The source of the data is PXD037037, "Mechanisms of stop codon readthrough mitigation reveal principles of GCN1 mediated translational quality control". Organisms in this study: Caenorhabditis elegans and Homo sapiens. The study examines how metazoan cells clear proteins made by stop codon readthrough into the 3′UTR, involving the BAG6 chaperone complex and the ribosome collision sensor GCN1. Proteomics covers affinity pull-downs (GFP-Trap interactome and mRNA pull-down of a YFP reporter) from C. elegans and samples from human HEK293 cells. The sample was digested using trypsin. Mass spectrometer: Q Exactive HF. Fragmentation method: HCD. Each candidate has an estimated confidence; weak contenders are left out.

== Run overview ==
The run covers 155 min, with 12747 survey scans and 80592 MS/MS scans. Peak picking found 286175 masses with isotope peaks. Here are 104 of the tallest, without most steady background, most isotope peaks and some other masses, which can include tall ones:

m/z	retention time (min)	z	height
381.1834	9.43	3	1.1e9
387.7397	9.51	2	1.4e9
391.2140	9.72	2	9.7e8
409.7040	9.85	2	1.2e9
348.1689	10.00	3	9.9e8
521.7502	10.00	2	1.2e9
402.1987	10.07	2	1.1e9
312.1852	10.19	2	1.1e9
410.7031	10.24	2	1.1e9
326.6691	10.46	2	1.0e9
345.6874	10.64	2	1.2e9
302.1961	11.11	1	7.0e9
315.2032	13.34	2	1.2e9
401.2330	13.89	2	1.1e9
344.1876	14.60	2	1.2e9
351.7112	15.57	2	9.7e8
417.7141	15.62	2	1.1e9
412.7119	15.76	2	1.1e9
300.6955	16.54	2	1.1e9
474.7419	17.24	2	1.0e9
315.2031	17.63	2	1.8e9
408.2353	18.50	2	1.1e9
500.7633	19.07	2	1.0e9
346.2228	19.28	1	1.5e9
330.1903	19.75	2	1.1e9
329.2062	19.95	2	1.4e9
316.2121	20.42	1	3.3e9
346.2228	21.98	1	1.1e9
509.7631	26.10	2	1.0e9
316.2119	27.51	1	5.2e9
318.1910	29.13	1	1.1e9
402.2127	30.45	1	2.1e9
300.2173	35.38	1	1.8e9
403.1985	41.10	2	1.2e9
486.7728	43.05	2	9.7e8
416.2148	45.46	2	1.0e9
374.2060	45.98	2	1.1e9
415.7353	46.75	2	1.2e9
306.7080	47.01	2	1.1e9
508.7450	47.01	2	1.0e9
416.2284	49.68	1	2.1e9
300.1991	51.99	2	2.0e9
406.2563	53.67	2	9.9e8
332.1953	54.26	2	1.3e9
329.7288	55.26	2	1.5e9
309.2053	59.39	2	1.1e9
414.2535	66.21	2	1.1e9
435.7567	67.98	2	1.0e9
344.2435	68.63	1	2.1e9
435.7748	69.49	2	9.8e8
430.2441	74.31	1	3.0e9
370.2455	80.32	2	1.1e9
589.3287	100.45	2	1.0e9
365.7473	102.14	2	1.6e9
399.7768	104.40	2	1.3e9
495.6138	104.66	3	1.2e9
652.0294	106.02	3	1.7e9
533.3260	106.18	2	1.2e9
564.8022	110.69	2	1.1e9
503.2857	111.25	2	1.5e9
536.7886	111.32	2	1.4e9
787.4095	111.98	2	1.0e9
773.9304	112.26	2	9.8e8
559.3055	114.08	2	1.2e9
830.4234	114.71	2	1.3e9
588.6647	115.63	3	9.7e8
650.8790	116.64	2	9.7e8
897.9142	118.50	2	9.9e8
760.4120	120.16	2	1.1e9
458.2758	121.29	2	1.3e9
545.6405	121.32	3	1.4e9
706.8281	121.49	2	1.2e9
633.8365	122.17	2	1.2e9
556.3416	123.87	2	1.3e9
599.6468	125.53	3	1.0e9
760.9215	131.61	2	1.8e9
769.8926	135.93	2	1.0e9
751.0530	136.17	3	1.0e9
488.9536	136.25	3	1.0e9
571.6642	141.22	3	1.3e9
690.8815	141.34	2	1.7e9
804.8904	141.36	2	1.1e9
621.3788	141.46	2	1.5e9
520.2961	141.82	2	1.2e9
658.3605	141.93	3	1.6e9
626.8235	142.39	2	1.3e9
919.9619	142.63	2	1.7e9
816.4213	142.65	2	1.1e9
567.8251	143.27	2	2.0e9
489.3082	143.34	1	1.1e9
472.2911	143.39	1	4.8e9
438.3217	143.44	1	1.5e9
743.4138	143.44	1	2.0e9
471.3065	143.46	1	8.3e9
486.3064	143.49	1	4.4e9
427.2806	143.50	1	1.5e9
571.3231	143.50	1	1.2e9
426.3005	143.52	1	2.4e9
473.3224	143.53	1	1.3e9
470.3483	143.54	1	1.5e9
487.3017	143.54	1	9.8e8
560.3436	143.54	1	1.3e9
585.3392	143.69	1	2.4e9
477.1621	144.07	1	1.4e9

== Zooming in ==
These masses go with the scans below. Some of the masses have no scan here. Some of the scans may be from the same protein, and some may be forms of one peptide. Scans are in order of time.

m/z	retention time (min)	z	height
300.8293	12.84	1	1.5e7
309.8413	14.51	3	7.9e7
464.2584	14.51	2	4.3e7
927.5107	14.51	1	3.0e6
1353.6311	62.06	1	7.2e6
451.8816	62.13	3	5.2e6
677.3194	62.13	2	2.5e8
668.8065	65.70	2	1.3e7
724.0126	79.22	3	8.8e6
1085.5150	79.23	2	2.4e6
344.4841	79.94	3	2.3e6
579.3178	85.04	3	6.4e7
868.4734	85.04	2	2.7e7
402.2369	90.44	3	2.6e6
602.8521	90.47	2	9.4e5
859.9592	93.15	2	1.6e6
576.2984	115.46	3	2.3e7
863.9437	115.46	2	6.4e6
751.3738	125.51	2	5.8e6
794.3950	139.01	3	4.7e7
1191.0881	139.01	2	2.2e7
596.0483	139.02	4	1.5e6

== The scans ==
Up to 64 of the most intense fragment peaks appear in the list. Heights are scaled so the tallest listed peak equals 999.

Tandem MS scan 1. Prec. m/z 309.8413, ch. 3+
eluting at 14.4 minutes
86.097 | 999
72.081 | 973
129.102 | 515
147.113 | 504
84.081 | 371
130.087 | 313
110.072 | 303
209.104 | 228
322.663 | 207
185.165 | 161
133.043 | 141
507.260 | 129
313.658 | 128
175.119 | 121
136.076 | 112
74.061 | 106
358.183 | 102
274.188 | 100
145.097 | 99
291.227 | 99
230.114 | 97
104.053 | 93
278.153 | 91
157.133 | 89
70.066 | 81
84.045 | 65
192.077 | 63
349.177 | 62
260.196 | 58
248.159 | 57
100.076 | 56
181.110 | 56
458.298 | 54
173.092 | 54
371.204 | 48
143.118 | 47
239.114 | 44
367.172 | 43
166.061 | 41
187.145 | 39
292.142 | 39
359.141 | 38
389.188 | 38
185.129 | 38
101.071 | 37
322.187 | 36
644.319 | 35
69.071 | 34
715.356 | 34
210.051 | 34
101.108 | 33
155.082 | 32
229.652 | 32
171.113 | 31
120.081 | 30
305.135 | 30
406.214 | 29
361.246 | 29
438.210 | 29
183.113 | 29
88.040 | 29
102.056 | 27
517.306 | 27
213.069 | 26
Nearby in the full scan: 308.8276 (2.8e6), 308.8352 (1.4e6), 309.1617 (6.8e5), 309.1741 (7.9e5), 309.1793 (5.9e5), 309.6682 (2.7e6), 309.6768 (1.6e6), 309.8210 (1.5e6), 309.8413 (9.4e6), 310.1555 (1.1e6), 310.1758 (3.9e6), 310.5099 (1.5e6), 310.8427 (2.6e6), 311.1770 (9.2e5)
Assigned peaks: y1 +K at 147.11; y1^2 at 74.06; y2 +M at 278.15; y3 +Q at 406.21; y4 +T at 507.26; y5 +H at 644.32; y5^2 at 322.66; y6 +A at 715.36; y6^2 at 358.18; y1-H2O at 129.10; y1-NH3 at 130.09; y3-NH3 at 389.19; y5-H2O^2 at 313.66; y6-H2O^2 at 349.18; a2 at 185.17; internal-IA-CO at 157.13; internal-AH-CO at 181.11; internal-IA at 185.13; internal-AH at 209.10; internal-TQ at 230.11; internal-HT at 239.11; internal-IAH at 322.19; internal-HTQ at 367.17; internal-AHTQ at 438.21; imm V at 72.08; imm Q-NH3 at 84.05; imm K-NH3 at 84.08; imm L/I at 86.10; imm Q at 101.07; imm K at 101.11; imm M at 104.05; imm H at 110.07
Proposed sequence: VIAHTQMK (99%)
Source protein: Large ribosomal subunit protein uL3 (rpl-3, P50880)

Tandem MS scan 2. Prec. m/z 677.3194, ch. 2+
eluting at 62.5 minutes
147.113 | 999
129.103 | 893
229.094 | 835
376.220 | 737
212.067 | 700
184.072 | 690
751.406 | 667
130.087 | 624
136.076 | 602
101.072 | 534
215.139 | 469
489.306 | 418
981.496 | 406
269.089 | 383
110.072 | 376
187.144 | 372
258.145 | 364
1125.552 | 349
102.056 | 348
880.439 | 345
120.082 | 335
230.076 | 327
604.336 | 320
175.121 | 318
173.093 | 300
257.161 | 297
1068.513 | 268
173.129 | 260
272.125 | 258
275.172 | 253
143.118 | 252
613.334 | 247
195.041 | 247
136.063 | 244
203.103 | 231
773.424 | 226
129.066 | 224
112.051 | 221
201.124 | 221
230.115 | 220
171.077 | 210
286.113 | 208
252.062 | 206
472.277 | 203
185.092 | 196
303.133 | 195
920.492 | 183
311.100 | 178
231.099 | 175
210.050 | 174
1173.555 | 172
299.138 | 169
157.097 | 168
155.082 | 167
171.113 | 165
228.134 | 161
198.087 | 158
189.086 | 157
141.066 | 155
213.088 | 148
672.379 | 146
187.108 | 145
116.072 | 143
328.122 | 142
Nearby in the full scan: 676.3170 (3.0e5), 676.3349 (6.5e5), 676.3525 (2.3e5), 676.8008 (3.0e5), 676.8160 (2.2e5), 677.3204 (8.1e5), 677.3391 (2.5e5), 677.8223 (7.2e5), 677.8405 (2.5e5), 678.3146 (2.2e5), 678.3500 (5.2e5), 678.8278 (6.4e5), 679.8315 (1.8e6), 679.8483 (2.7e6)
Assigned peaks: y1 +K at 147.11; y2 +Q at 275.17; y3 +T at 376.22; y4 +L at 489.31; y5 +D at 604.34; y6 +F at 751.41; y7 +E at 880.44; y8 +T at 981.50; y9 +S at 1068.51; y10 +G at 1125.55; b2 +NN at 229.09; b3 +G at 286.11; y1-H2O at 129.10; y1-NH3 at 130.09; y2-H2O at 257.16; y2-NH3 at 258.15; y4-NH3 at 472.28; b2-NH3 at 212.07; b3-NH3 at 269.09; internal-ST-H2O at 171.08; internal-LT-CO at 187.14; internal-ST at 189.09; internal-TE-CO at 203.10; internal-TE-H2O at 213.09; internal-LT at 215.14; internal-TQ at 230.12; internal-TE at 231.10; imm Q at 101.07; imm E at 102.06; imm F at 120.08
Proposed sequence: NNGSTEFDLTQK (99%)
Source protein: Large ribosomal subunit protein uL3 (rpl-3, P50880)

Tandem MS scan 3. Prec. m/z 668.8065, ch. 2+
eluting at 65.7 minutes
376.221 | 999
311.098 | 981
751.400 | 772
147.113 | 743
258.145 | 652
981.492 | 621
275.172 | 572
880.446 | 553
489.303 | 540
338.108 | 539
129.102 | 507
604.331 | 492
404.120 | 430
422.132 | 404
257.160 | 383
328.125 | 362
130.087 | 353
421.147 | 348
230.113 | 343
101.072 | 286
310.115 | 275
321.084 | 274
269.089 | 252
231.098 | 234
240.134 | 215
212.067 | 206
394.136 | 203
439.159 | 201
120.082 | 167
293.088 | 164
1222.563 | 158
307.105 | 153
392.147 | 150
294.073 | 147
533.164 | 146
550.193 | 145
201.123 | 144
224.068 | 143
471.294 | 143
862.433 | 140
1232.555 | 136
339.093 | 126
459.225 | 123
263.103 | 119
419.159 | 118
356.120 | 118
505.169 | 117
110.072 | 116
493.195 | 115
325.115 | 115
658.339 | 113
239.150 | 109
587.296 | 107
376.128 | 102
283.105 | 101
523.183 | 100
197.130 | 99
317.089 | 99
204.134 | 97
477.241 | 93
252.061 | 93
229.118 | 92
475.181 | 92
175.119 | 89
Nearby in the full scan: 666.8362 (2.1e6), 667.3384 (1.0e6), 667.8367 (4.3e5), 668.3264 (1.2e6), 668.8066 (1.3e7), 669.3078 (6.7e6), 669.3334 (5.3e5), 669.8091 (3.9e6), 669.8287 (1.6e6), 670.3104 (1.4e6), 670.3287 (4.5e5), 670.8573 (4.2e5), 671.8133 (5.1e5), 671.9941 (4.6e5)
Assigned peaks: y1 +K at 147.11; y2 +Q at 275.17; y3 +T at 376.22; y4 +L at 489.30; y5 +D at 604.33; y6 +F at 751.40; y7 +E at 880.45; y8 +T at 981.49; b2 +N[Ammonia-loss]N at 212.07; b3 +G at 269.09; b4 +S at 356.12; y1-H2O at 129.10; y1-NH3 at 130.09; y2-H2O at 257.16; y2-NH3 at 258.15; y4-H2O at 471.29; y7-H2O at 862.43; y11-NH3 at 1222.56; b3-NH3 at 252.06; b4-H2O at 338.11; b4-NH3 at 339.09; b5-H2O at 439.16; a4 at 328.13; internal-DL-CO at 201.12; internal-DL at 229.12; internal-TQ at 230.11; internal-TE at 231.10; internal-FD at 263.10; internal-EFD at 392.15; internal-TEFD at 493.20; imm Q at 101.07; imm F at 120.08
Proposed sequence: N[Ammonia-loss]NGSTEFDLTQK (40%) / NN[Ammonia-loss]GSTEFDLTQK (35%)
Source protein: Large ribosomal subunit protein uL3 (rpl-3, P50880), if the peptide is right

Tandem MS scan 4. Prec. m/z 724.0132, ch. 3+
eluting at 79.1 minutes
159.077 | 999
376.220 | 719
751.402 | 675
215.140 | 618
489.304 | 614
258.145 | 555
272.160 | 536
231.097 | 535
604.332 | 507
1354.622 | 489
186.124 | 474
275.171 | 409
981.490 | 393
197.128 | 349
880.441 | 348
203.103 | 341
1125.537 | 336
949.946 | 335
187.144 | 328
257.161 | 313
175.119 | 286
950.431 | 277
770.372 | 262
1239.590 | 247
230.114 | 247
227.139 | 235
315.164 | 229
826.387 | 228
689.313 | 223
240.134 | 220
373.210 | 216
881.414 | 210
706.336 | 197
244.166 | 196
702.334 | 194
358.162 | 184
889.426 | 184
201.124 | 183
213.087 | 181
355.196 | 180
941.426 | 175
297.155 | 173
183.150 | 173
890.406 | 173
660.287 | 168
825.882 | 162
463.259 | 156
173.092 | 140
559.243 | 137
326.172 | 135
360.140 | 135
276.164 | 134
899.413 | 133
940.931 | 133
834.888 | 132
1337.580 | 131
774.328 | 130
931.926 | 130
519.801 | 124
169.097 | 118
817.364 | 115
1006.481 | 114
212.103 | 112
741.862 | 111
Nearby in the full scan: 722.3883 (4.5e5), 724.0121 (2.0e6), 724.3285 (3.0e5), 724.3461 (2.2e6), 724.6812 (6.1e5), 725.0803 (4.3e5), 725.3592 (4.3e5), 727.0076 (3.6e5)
Relative to scan 2, the neutral mass is about 816.39 Da heavier. Recurring here: that scan's y2, y3, y4, y5, y6, y7, y8 and y10.
Assigned peaks: y2 +QK at 275.17; y3 +T at 376.22; y4 +L at 489.30; y5 +D at 604.33; y6 +F at 751.40; y7 +E at 880.44; y8 +T at 981.49; y10 +GS at 1125.54; y12 +NN[Deamidated] at 1354.62; y13^2 +K at 741.86; y14^2 +G at 770.37; y15^2 +E at 834.89; y16^2 +E at 899.41; y17^2 +T at 949.95; y18^2 +L at 1006.48; b2 +SA at 159.08; b3 +L at 272.16; b4 +T at 373.21; y2-H2O at 257.16; y2-NH3 at 258.15; y12-NH3 at 1337.58; y15-H2O^2 at 825.88; y15-NH3^2 at 826.39; y16-H2O^2 at 890.41; y17-H2O^2 at 940.93; y17-NH3^2 at 941.43; b4-H2O at 355.20; a3 at 244.17; internal-GK at 186.12; internal-LT-CO at 187.14; internal-LT-H2O at 197.13; internal-TE-CO at 203.10; internal-TQ-H2O at 212.10; internal-TE-H2O at 213.09; internal-LT at 215.14; internal-TQ at 230.11; internal-TE at 231.10; internal-TEE at 360.14
Proposed sequence: SALTEEGKNN[Deamidated]GSTEFDLTQK (55%) / SALTEEGKN[Deamidated]NGSTEFDLTQK (40%)
Source protein: Large ribosomal subunit protein uL3 (rpl-3, P50880)

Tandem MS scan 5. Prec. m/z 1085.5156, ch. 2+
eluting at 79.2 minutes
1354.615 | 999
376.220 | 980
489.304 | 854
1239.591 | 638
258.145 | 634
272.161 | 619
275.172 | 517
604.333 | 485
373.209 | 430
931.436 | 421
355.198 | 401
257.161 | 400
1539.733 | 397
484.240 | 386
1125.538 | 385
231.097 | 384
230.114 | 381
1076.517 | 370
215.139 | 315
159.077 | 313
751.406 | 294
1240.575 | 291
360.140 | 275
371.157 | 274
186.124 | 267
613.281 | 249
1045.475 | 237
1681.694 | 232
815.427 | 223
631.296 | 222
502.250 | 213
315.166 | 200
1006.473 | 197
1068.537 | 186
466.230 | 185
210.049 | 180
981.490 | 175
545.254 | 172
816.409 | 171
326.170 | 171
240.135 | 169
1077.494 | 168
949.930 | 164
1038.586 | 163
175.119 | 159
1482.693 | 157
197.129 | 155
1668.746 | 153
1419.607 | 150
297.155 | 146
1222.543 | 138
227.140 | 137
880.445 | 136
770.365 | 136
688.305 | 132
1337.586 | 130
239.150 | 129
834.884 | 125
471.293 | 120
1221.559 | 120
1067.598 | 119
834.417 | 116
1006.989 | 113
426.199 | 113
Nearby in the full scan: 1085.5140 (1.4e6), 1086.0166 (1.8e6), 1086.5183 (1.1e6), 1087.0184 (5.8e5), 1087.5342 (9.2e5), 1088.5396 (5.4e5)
Against scan 2, this peptide measures about 816.39 Da heavier. Recurring here: scan 2's y3, y4, y5, y6, y7, y8, y9 and y10. Moved by the same mass: that scan's b2 to 1045.48 (b10 here).
Assigned peaks: y2 +QK at 275.17; y3 +T at 376.22; y4 +L at 489.30; y5 +D at 604.33; y6 +F at 751.41; y7 +E at 880.45; y8 +T at 981.49; y9 +S at 1068.54; y10 +G at 1125.54; y11 +N at 1239.59; y12 +N[Deamidated] at 1354.62; y13 +K at 1482.69; y14 +G at 1539.73; y14^2 at 770.37; y15 +E at 1668.75; y15^2 at 834.88; y17^2 +TE at 949.93; y18^2 +L at 1006.47; b2 +SA at 159.08; b3 +L at 272.16; b4 +T at 373.21; b5 +E at 502.25; b6 +E at 631.30; b7 +G at 688.31; b8 +K at 816.41; b9 +N[Deamidated] at 931.44; b10 +N at 1045.48; b14 at 1419.61; b16 +FD at 1681.69; y2-H2O at 257.16; y2-NH3 at 258.15; y4-H2O at 471.29; y11-H2O at 1221.56; y11-NH3 at 1222.54; y12-NH3 at 1337.59; b4-H2O at 355.20; b5-H2O at 484.24; b6-H2O at 613.28; prec-H2O^2 at 1076.52; internal-GK at 186.12; internal-LT-H2O at 197.13; internal-LT at 215.14; internal-TQ at 230.11; internal-TE at 231.10; internal-EGK-H2O at 297.16; internal-EGK at 315.17; internal-TEE at 360.14
Proposed sequence: SALTEEGKN[Deamidated]NGSTEFDLTQK (60%) / SALTEEGKNN[Deamidated]GSTEFDLTQK (40%)
Source protein: Large ribosomal subunit protein uL3 (rpl-3, P50880)

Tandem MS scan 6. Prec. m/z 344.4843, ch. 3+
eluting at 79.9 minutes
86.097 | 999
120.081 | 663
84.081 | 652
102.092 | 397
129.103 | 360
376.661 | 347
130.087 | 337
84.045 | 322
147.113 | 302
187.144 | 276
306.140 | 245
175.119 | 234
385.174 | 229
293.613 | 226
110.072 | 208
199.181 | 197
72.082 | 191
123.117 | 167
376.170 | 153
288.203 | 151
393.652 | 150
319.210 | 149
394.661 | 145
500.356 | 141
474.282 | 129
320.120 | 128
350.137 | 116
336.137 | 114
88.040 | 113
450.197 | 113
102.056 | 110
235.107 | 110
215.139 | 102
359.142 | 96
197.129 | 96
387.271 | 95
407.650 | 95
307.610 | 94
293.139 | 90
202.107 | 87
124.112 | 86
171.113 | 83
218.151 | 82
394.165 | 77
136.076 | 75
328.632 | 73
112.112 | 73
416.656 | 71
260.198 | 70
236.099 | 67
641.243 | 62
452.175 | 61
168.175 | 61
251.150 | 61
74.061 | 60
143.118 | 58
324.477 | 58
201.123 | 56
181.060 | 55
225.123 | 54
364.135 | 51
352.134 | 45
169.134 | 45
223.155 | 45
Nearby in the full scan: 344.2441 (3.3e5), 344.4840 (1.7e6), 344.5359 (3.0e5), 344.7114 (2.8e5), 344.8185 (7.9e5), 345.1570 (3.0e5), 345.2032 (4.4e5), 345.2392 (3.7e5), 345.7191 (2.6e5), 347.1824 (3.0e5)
Assigned peaks: y1 +K at 147.11; y1^2 at 74.06; y2 +A at 218.15; y6^2 at 328.63; y7^2 +L at 385.17; y8^3 +F at 306.14; y1-H2O at 129.10; y1-NH3 at 130.09; y2-NH3 at 201.12; y6-NH3^2 at 320.12; y7-H2O^2 at 376.17; y7-NH3^2 at 376.66; y8-NH3^2 at 450.20; a1 at 88.04; a2 at 235.11; imm E-H2O at 84.05; imm K-NH3 at 84.08; imm L/I at 86.10; imm E at 102.06; imm F at 120.08
Proposed sequence: DFLAEAEAK, carrying a calcium ion in place of two protons (+37.947 Da) at an undetermined site (90%)
Source protein: Large ribosomal subunit protein uL3 (rpl-3, P50880)

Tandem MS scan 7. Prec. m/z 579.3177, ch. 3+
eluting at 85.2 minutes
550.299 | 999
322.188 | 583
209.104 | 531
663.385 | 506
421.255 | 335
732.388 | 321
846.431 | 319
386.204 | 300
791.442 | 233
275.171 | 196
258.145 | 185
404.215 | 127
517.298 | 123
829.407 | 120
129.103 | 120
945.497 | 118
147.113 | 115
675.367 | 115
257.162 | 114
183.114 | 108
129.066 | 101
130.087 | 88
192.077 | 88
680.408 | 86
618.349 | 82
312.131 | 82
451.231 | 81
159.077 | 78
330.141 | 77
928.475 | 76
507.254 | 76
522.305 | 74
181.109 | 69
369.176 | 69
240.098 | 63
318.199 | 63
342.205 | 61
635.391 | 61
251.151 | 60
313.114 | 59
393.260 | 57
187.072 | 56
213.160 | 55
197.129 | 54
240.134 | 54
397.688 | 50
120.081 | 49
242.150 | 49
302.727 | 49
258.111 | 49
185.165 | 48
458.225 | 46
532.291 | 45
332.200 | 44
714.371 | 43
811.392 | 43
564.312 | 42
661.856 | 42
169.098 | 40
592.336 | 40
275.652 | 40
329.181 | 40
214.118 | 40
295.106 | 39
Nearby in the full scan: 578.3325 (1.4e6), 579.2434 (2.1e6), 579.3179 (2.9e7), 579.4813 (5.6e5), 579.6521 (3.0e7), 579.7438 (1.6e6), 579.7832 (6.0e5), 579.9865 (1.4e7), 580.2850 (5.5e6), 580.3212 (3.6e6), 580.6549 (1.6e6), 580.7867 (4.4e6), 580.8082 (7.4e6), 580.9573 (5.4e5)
Assigned peaks: y1 +K at 147.11; y2 +Q at 275.17; y3 +E at 404.22; y4 +I at 517.30; y5 +T at 618.35; y6 +G at 675.37; y7 +G at 732.39; y8 +N at 846.43; y9 +V at 945.50; b2 +AH at 209.10; b3 +L at 322.19; b4 +V at 421.26; b5 +E at 550.30; b5^2 at 275.65; b6 +I at 663.39; b6^2 at 332.20; b7 +Q at 791.44; y1-H2O at 129.10; y1-NH3 at 130.09; y2-H2O at 257.16; y2-NH3 at 258.15; y3-H2O at 386.20; y6-H2O^2 at 329.18; y7-H2O at 714.37; y8-NH3 at 829.41; y9-NH3 at 928.48; b5-H2O at 532.29; a2 at 181.11; a4 at 393.26; a5 at 522.31; a6 at 635.39; internal-GT at 159.08; internal-LV-CO at 185.17; internal-LV at 213.16; internal-VN at 214.12; internal-EQ-H2O at 240.10; internal-IQ at 242.15; internal-HL at 251.15; internal-EQ at 258.11; internal-NGGT at 330.14; internal-LVE at 342.21
Proposed sequence: AHLVEIQVNGGTIEQK (99%)
Source protein: Large ribosomal subunit protein uL3 (rpl-3, P50880)

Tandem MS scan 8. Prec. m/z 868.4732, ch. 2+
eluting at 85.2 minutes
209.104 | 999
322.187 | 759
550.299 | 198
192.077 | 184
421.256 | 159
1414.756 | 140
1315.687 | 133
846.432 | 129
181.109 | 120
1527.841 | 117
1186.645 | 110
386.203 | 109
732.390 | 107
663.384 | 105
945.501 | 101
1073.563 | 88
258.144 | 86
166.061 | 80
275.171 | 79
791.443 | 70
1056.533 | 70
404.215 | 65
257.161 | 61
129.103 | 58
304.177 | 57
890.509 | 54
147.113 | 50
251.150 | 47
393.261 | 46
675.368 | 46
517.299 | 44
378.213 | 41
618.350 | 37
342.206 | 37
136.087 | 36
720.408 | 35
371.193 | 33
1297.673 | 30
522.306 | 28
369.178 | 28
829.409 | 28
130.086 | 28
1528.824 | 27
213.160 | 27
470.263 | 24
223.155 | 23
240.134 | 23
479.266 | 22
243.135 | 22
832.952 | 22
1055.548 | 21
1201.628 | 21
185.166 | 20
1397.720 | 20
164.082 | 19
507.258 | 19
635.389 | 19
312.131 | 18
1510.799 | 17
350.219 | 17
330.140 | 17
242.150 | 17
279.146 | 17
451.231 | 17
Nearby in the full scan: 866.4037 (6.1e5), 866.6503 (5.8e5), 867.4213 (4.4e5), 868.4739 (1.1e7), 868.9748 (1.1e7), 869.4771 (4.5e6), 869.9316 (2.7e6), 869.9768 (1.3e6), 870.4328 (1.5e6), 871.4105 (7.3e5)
The same neutral mass as scan 7, in a different charge state and at about the same time. Recurring here: that scan's y2, y3, y4, y5, y6, y7, y8 and y9.
Assigned peaks: y1 +K at 147.11; y2 +Q at 275.17; y3 +E at 404.22; y4 +I at 517.30; y5 +T at 618.35; y6 +G at 675.37; y7 +G at 732.39; y8 +N at 846.43; y9 +V at 945.50; y10 +Q at 1073.56; y11 +I at 1186.65; y12 +E at 1315.69; y13 +V at 1414.76; y14 +L at 1527.84; y15^2 +H at 832.95; b2 +AH at 209.10; b3 +L at 322.19; b4 +V at 421.26; b5 +E at 550.30; b6 +I at 663.38; b7 +Q at 791.44; b8 +V at 890.51; y1-H2O at 129.10; y1-NH3 at 130.09; y2-H2O at 257.16; y2-NH3 at 258.14; y3-H2O at 386.20; y8-NH3 at 829.41; y10-H2O at 1055.55; y10-NH3 at 1056.53; y12-H2O at 1297.67; y13-NH3 at 1397.72; b3-H2O at 304.18; b12-H2O at 1201.63; a2 at 181.11; a4 at 393.26; a5 at 522.31; a6 at 635.39; internal-LV-CO at 185.17; internal-LV at 213.16; internal-HL-CO at 223.16; internal-IQ at 242.15; internal-EI at 243.14; internal-HL at 251.15; internal-NGGT at 330.14; internal-LVE at 342.21; internal-HLV at 350.22; internal-EIQ at 371.19; internal-VEIQ at 470.26
Proposed sequence: AHLVEIQVNGGTIEQK (99%)
Source protein: Large ribosomal subunit protein uL3 (rpl-3, P50880)

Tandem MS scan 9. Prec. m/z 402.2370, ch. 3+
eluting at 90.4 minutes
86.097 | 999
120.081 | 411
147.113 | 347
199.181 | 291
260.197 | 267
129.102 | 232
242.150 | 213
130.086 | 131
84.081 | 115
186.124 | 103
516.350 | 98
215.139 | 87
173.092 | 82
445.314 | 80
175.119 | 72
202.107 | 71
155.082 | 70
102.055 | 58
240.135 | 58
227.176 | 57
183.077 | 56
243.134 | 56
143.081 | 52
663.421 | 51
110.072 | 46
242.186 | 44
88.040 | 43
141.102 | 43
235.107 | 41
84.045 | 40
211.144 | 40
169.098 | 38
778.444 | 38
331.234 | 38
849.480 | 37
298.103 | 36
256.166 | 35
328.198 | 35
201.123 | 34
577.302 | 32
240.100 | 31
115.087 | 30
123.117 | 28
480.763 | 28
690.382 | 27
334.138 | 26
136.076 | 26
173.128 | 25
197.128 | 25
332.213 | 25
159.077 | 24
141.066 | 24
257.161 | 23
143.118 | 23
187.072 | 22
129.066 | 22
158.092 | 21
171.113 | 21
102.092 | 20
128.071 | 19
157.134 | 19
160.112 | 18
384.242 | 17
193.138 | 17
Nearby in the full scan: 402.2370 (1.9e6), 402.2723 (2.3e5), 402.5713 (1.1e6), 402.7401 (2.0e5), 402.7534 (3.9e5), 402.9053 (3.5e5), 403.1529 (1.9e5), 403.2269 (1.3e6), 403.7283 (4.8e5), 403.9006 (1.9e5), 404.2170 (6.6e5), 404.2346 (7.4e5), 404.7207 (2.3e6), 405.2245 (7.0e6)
Assigned peaks: y1 +K at 147.11; y2 +L at 260.20; y3 +K[Carbamidomethyl] at 445.31; y4 +A at 516.35; y5 +F at 663.42; y5^2 at 332.21; y6 +D at 778.44; y7 +A at 849.48; b2 +LI at 227.18; y1-H2O at 129.10; y1-NH3 at 130.09; y2-H2O at 242.19; y8-H2O^2 at 480.76; a2 at 199.18; internal-AD-CO at 159.08; internal-AD at 187.07; internal-IE-CO at 215.14; internal-IE at 243.13; internal-AK[Carbamidomethyl] at 257.16; internal-ADF at 334.14; imm E-H2O at 84.05; imm K-NH3 at 84.08; imm L/I at 86.10; imm D at 88.04; imm E at 102.06; imm F at 120.08
Proposed sequence: LIEADFAK[Carbamidomethyl]LK (90%)
Source protein: Large ribosomal subunit protein uL3 (rpl-3, P50880)

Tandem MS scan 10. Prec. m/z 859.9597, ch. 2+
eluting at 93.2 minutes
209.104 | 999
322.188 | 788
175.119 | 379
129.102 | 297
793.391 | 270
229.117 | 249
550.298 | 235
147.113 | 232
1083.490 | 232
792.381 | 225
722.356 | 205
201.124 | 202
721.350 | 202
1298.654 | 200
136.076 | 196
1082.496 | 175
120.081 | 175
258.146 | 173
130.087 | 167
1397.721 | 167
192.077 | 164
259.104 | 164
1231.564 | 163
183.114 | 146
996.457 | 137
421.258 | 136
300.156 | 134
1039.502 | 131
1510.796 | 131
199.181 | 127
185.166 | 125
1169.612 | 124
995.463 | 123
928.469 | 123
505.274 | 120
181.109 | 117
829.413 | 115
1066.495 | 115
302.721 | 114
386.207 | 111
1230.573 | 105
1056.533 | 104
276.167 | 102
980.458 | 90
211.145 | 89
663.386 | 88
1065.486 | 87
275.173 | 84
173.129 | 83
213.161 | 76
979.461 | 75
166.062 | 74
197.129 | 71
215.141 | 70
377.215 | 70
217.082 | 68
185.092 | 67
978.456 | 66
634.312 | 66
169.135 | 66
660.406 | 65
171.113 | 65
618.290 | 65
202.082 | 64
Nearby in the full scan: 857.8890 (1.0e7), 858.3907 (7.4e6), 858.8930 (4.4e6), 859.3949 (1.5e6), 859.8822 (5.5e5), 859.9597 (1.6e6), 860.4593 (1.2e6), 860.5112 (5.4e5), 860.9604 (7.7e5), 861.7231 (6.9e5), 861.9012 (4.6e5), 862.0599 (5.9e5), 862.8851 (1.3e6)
Against scan 7, the neutral mass is about 17.03 Da lighter. Recurring here: that scan's b2, b3, b4, b5, b6, y1 and y2. Moved by the same mass: that scan's y8 to 829.41, y9 to 928.47.
Assigned peaks: y1 +K at 147.11; y2 +Q at 275.17; y8 at 829.41; y9 +V at 928.47; y10 +Q at 1056.53; y11 +I at 1169.61; y12 +E at 1298.65; y13 +V at 1397.72; y14 +L at 1510.80; b2 +AH at 209.10; b3 +L at 322.19; b4 +V at 421.26; b5 +E at 550.30; b6 +I at 663.39; y1-H2O at 129.10; y1-NH3 at 130.09; y2-NH3 at 258.15; y3-H2O at 386.21; y10-NH3 at 1039.50; a2 at 181.11; internal-LV-CO at 185.17; internal-TI-H2O at 197.13; internal-VE-CO at 201.12; internal-LV at 213.16; internal-TI at 215.14; internal-VE at 229.12
Proposed sequence: AHLVEIQVN[Ammonia-loss]GGTIEQK (70%)
Source protein: Large ribosomal subunit protein uL3 (rpl-3, P50880), if the peptide is right

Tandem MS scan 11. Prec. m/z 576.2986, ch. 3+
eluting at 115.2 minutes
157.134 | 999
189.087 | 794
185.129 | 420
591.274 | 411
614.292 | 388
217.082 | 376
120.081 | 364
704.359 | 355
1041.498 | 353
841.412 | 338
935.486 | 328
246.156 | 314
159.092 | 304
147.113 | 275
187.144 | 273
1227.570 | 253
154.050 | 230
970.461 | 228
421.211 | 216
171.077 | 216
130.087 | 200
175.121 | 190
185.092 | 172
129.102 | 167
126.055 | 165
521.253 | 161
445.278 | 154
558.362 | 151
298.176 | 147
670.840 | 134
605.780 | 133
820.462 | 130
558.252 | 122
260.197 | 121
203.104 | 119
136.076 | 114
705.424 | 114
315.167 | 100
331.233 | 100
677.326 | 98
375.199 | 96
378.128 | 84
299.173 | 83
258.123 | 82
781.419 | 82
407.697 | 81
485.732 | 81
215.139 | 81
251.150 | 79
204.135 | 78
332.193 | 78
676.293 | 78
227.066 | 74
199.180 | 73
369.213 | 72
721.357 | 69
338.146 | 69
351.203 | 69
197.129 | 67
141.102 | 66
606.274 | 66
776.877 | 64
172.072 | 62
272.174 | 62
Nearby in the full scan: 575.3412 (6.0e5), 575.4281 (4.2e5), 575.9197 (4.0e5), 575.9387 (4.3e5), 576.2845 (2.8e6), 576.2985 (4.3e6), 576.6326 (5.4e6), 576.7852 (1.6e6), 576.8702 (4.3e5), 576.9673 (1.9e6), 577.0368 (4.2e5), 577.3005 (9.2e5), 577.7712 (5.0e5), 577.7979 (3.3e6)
Assigned peaks: y1 +R at 175.12; y2 +A at 246.16; y3 +E at 375.20; y5 +SE at 591.27; y6 +L at 704.36; y7 +H at 841.41; y7^2 at 421.21; y8 +E at 970.46; y8^2 at 485.73; y9 +A at 1041.50; y9^2 at 521.25; y10 +W at 1227.57; y10^2 at 614.29; y11^2 +I at 670.84; y12^2 +T at 721.36; b2 +AL at 185.13; y10-NH3^2 at 605.78; b4-H2O at 369.21; a2 at 157.13; internal-TT-H2O at 185.09; internal-LT-CO at 187.14; internal-LT-H2O at 197.13; internal-TT at 203.10; internal-LT at 215.14; internal-HL at 251.15; internal-WA at 258.12; internal-AEH at 338.15; imm W at 159.09
Proposed sequence: ALTTIWAEHLSEEAR (99%)
Source protein: Large ribosomal subunit protein uL3 (rpl-3, P50880)
Probable second peptide in the scan: SEDDFLNALK/2 at m/z 576.29, with y1 at 147.11; b2 at 217.08; y2 at 260.20; y3 at 331.23; y4 at 445.28; y5 at 558.36; y7 at 820.46; y8 at 935.49

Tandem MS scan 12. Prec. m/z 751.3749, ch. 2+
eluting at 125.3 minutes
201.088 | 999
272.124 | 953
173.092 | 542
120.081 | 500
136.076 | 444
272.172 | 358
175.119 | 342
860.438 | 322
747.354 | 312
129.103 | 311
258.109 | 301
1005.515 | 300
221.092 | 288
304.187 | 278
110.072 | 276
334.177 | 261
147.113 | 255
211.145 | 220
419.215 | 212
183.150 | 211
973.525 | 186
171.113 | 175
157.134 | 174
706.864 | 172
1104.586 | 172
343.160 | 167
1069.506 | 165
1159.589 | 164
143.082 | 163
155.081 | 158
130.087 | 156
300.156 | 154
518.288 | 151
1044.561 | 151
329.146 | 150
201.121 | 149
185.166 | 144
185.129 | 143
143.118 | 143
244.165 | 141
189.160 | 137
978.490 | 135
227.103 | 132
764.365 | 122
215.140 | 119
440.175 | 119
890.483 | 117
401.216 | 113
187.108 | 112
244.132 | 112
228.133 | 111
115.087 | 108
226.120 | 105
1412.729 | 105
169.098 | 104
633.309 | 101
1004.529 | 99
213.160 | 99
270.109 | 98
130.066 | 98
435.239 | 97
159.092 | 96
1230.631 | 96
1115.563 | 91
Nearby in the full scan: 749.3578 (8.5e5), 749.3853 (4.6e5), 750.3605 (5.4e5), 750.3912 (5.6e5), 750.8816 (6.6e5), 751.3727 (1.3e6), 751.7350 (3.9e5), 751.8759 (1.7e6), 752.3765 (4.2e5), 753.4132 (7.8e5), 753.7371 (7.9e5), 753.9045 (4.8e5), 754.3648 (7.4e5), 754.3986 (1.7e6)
Assigned peaks: y1 +R at 175.12; y3 +M[Oxidation]L at 435.24; y8 at 1069.51; b2 +YG at 221.09; b3 +I at 334.18; imm Y at 136.08
Proposed sequence: YGIVN[Deamidated]QDYIM[Oxidation]LR (30%) / YGIVNQ[Deamidated]DYIM[Oxidation]LR (5%)
Source protein: Large ribosomal subunit protein uL3 (rpl-3, P50880), if the peptide is right

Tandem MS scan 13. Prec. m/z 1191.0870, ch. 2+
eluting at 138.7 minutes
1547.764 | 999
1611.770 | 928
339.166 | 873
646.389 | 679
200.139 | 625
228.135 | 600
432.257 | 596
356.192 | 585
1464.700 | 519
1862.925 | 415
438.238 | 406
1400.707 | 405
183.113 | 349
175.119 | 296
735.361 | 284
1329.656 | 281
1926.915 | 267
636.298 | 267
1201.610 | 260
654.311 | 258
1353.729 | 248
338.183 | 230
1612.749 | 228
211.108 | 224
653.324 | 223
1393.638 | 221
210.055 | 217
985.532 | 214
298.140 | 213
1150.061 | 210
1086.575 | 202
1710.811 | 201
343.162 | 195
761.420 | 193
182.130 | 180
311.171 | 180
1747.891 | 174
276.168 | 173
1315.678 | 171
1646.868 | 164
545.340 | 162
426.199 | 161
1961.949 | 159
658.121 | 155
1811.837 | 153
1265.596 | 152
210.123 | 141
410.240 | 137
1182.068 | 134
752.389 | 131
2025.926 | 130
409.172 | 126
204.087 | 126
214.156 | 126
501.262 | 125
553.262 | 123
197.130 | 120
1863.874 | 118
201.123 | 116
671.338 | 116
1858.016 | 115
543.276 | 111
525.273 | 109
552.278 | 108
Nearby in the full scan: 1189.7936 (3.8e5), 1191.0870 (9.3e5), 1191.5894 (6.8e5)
Assigned peaks: y1 +R at 175.12; y2 +T at 276.17; y4 +GV at 432.26; y5 +I at 545.34; y6 +T at 646.39; y7 +D at 761.42; y11 at 1265.60; y13 +AQ at 1464.70; y14 +F at 1611.77; y17 +DTV at 1926.92; b2 +QV at 228.14; b3 +Q at 356.19; b6 +VDT at 671.34; y10-CH4SO at 1086.58; y11-CH4SO at 1201.61; y13-CH4SO at 1400.71; y14-CH4SO at 1547.76; y16-CH4SO at 1747.89; y17-CH4SO at 1862.93; b2-H2O at 210.12; b2-NH3 at 211.11; b3-H2O at 338.18; b3-NH3 at 339.17; b4-NH3 at 438.24; b5-H2O at 552.28; b5-NH3 at 553.26; b6-H2O at 653.32; b6-NH3 at 654.31; b7-H2O at 752.39; a2 at 200.14; prec-H2O^2 at 1182.07; internal-TV-H2O at 183.11; internal-TV at 201.12; internal-QVD at 343.16
Proposed sequence: QVQVDTVFAQDEM[Oxidation]IDTIGVTR (99%)
Source protein: Large ribosomal subunit protein uL3 (rpl-3, P50880)

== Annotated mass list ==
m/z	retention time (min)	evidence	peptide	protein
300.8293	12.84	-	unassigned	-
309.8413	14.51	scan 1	VIAHTQMK	rpl-3
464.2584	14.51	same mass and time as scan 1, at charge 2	VIAHTQMK	rpl-3
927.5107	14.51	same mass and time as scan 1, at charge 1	VIAHTQMK	rpl-3
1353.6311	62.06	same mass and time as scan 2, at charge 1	NNGSTEFDLTQK	rpl-3
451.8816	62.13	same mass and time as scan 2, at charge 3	NNGSTEFDLTQK	rpl-3
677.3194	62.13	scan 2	NNGSTEFDLTQK	rpl-3
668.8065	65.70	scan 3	N[Ammonia-loss]NGSTEFDLTQK (only a guess)	rpl-3, if the peptide is right
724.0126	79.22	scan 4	SALTEEGKNN[Deamidated]GSTEFDLTQK (site uncertain)	rpl-3
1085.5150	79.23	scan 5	SALTEEGKN[Deamidated]NGSTEFDLTQK (site uncertain)	rpl-3
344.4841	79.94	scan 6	DFLAEAEAK with a calcium ion in place of two protons (+37.947 Da) (unlocalised)	rpl-3
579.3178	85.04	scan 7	AHLVEIQVNGGTIEQK	rpl-3
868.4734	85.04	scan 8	AHLVEIQVNGGTIEQK	rpl-3
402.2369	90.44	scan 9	LIEADFAK[Carbamidomethyl]LK	rpl-3
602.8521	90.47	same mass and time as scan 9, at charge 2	LIEADFAK[Carbamidomethyl]LK	rpl-3
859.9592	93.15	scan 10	AHLVEIQVN[Ammonia-loss]GGTIEQK (uncertain)	rpl-3, if the peptide is right
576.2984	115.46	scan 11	ALTTIWAEHLSEEAR	rpl-3
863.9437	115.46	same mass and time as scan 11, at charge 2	ALTTIWAEHLSEEAR	rpl-3
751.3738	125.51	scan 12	YGIVN[Deamidated]QDYIM[Oxidation]LR (only a guess)	rpl-3, if the peptide is right
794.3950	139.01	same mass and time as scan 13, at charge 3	QVQVDTVFAQDEM[Oxidation]IDTIGVTR	rpl-3
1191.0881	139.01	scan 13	QVQVDTVFAQDEM[Oxidation]IDTIGVTR	rpl-3
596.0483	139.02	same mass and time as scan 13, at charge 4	QVQVDTVFAQDEM[Oxidation]IDTIGVTR	rpl-3

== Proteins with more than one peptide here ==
- Scans 1, 2, 4, 5, 6, 7, 8, 9, 11 and 13: 8 peptides of Large ribosomal subunit protein uL3 (rpl-3, P50880). These scans cover residues 101-115, 145-154, 162-169, 178-193, 204-224, 290-309 and 392-400 of its 401 residues. Scans 3, 10 and 12 may belong here too.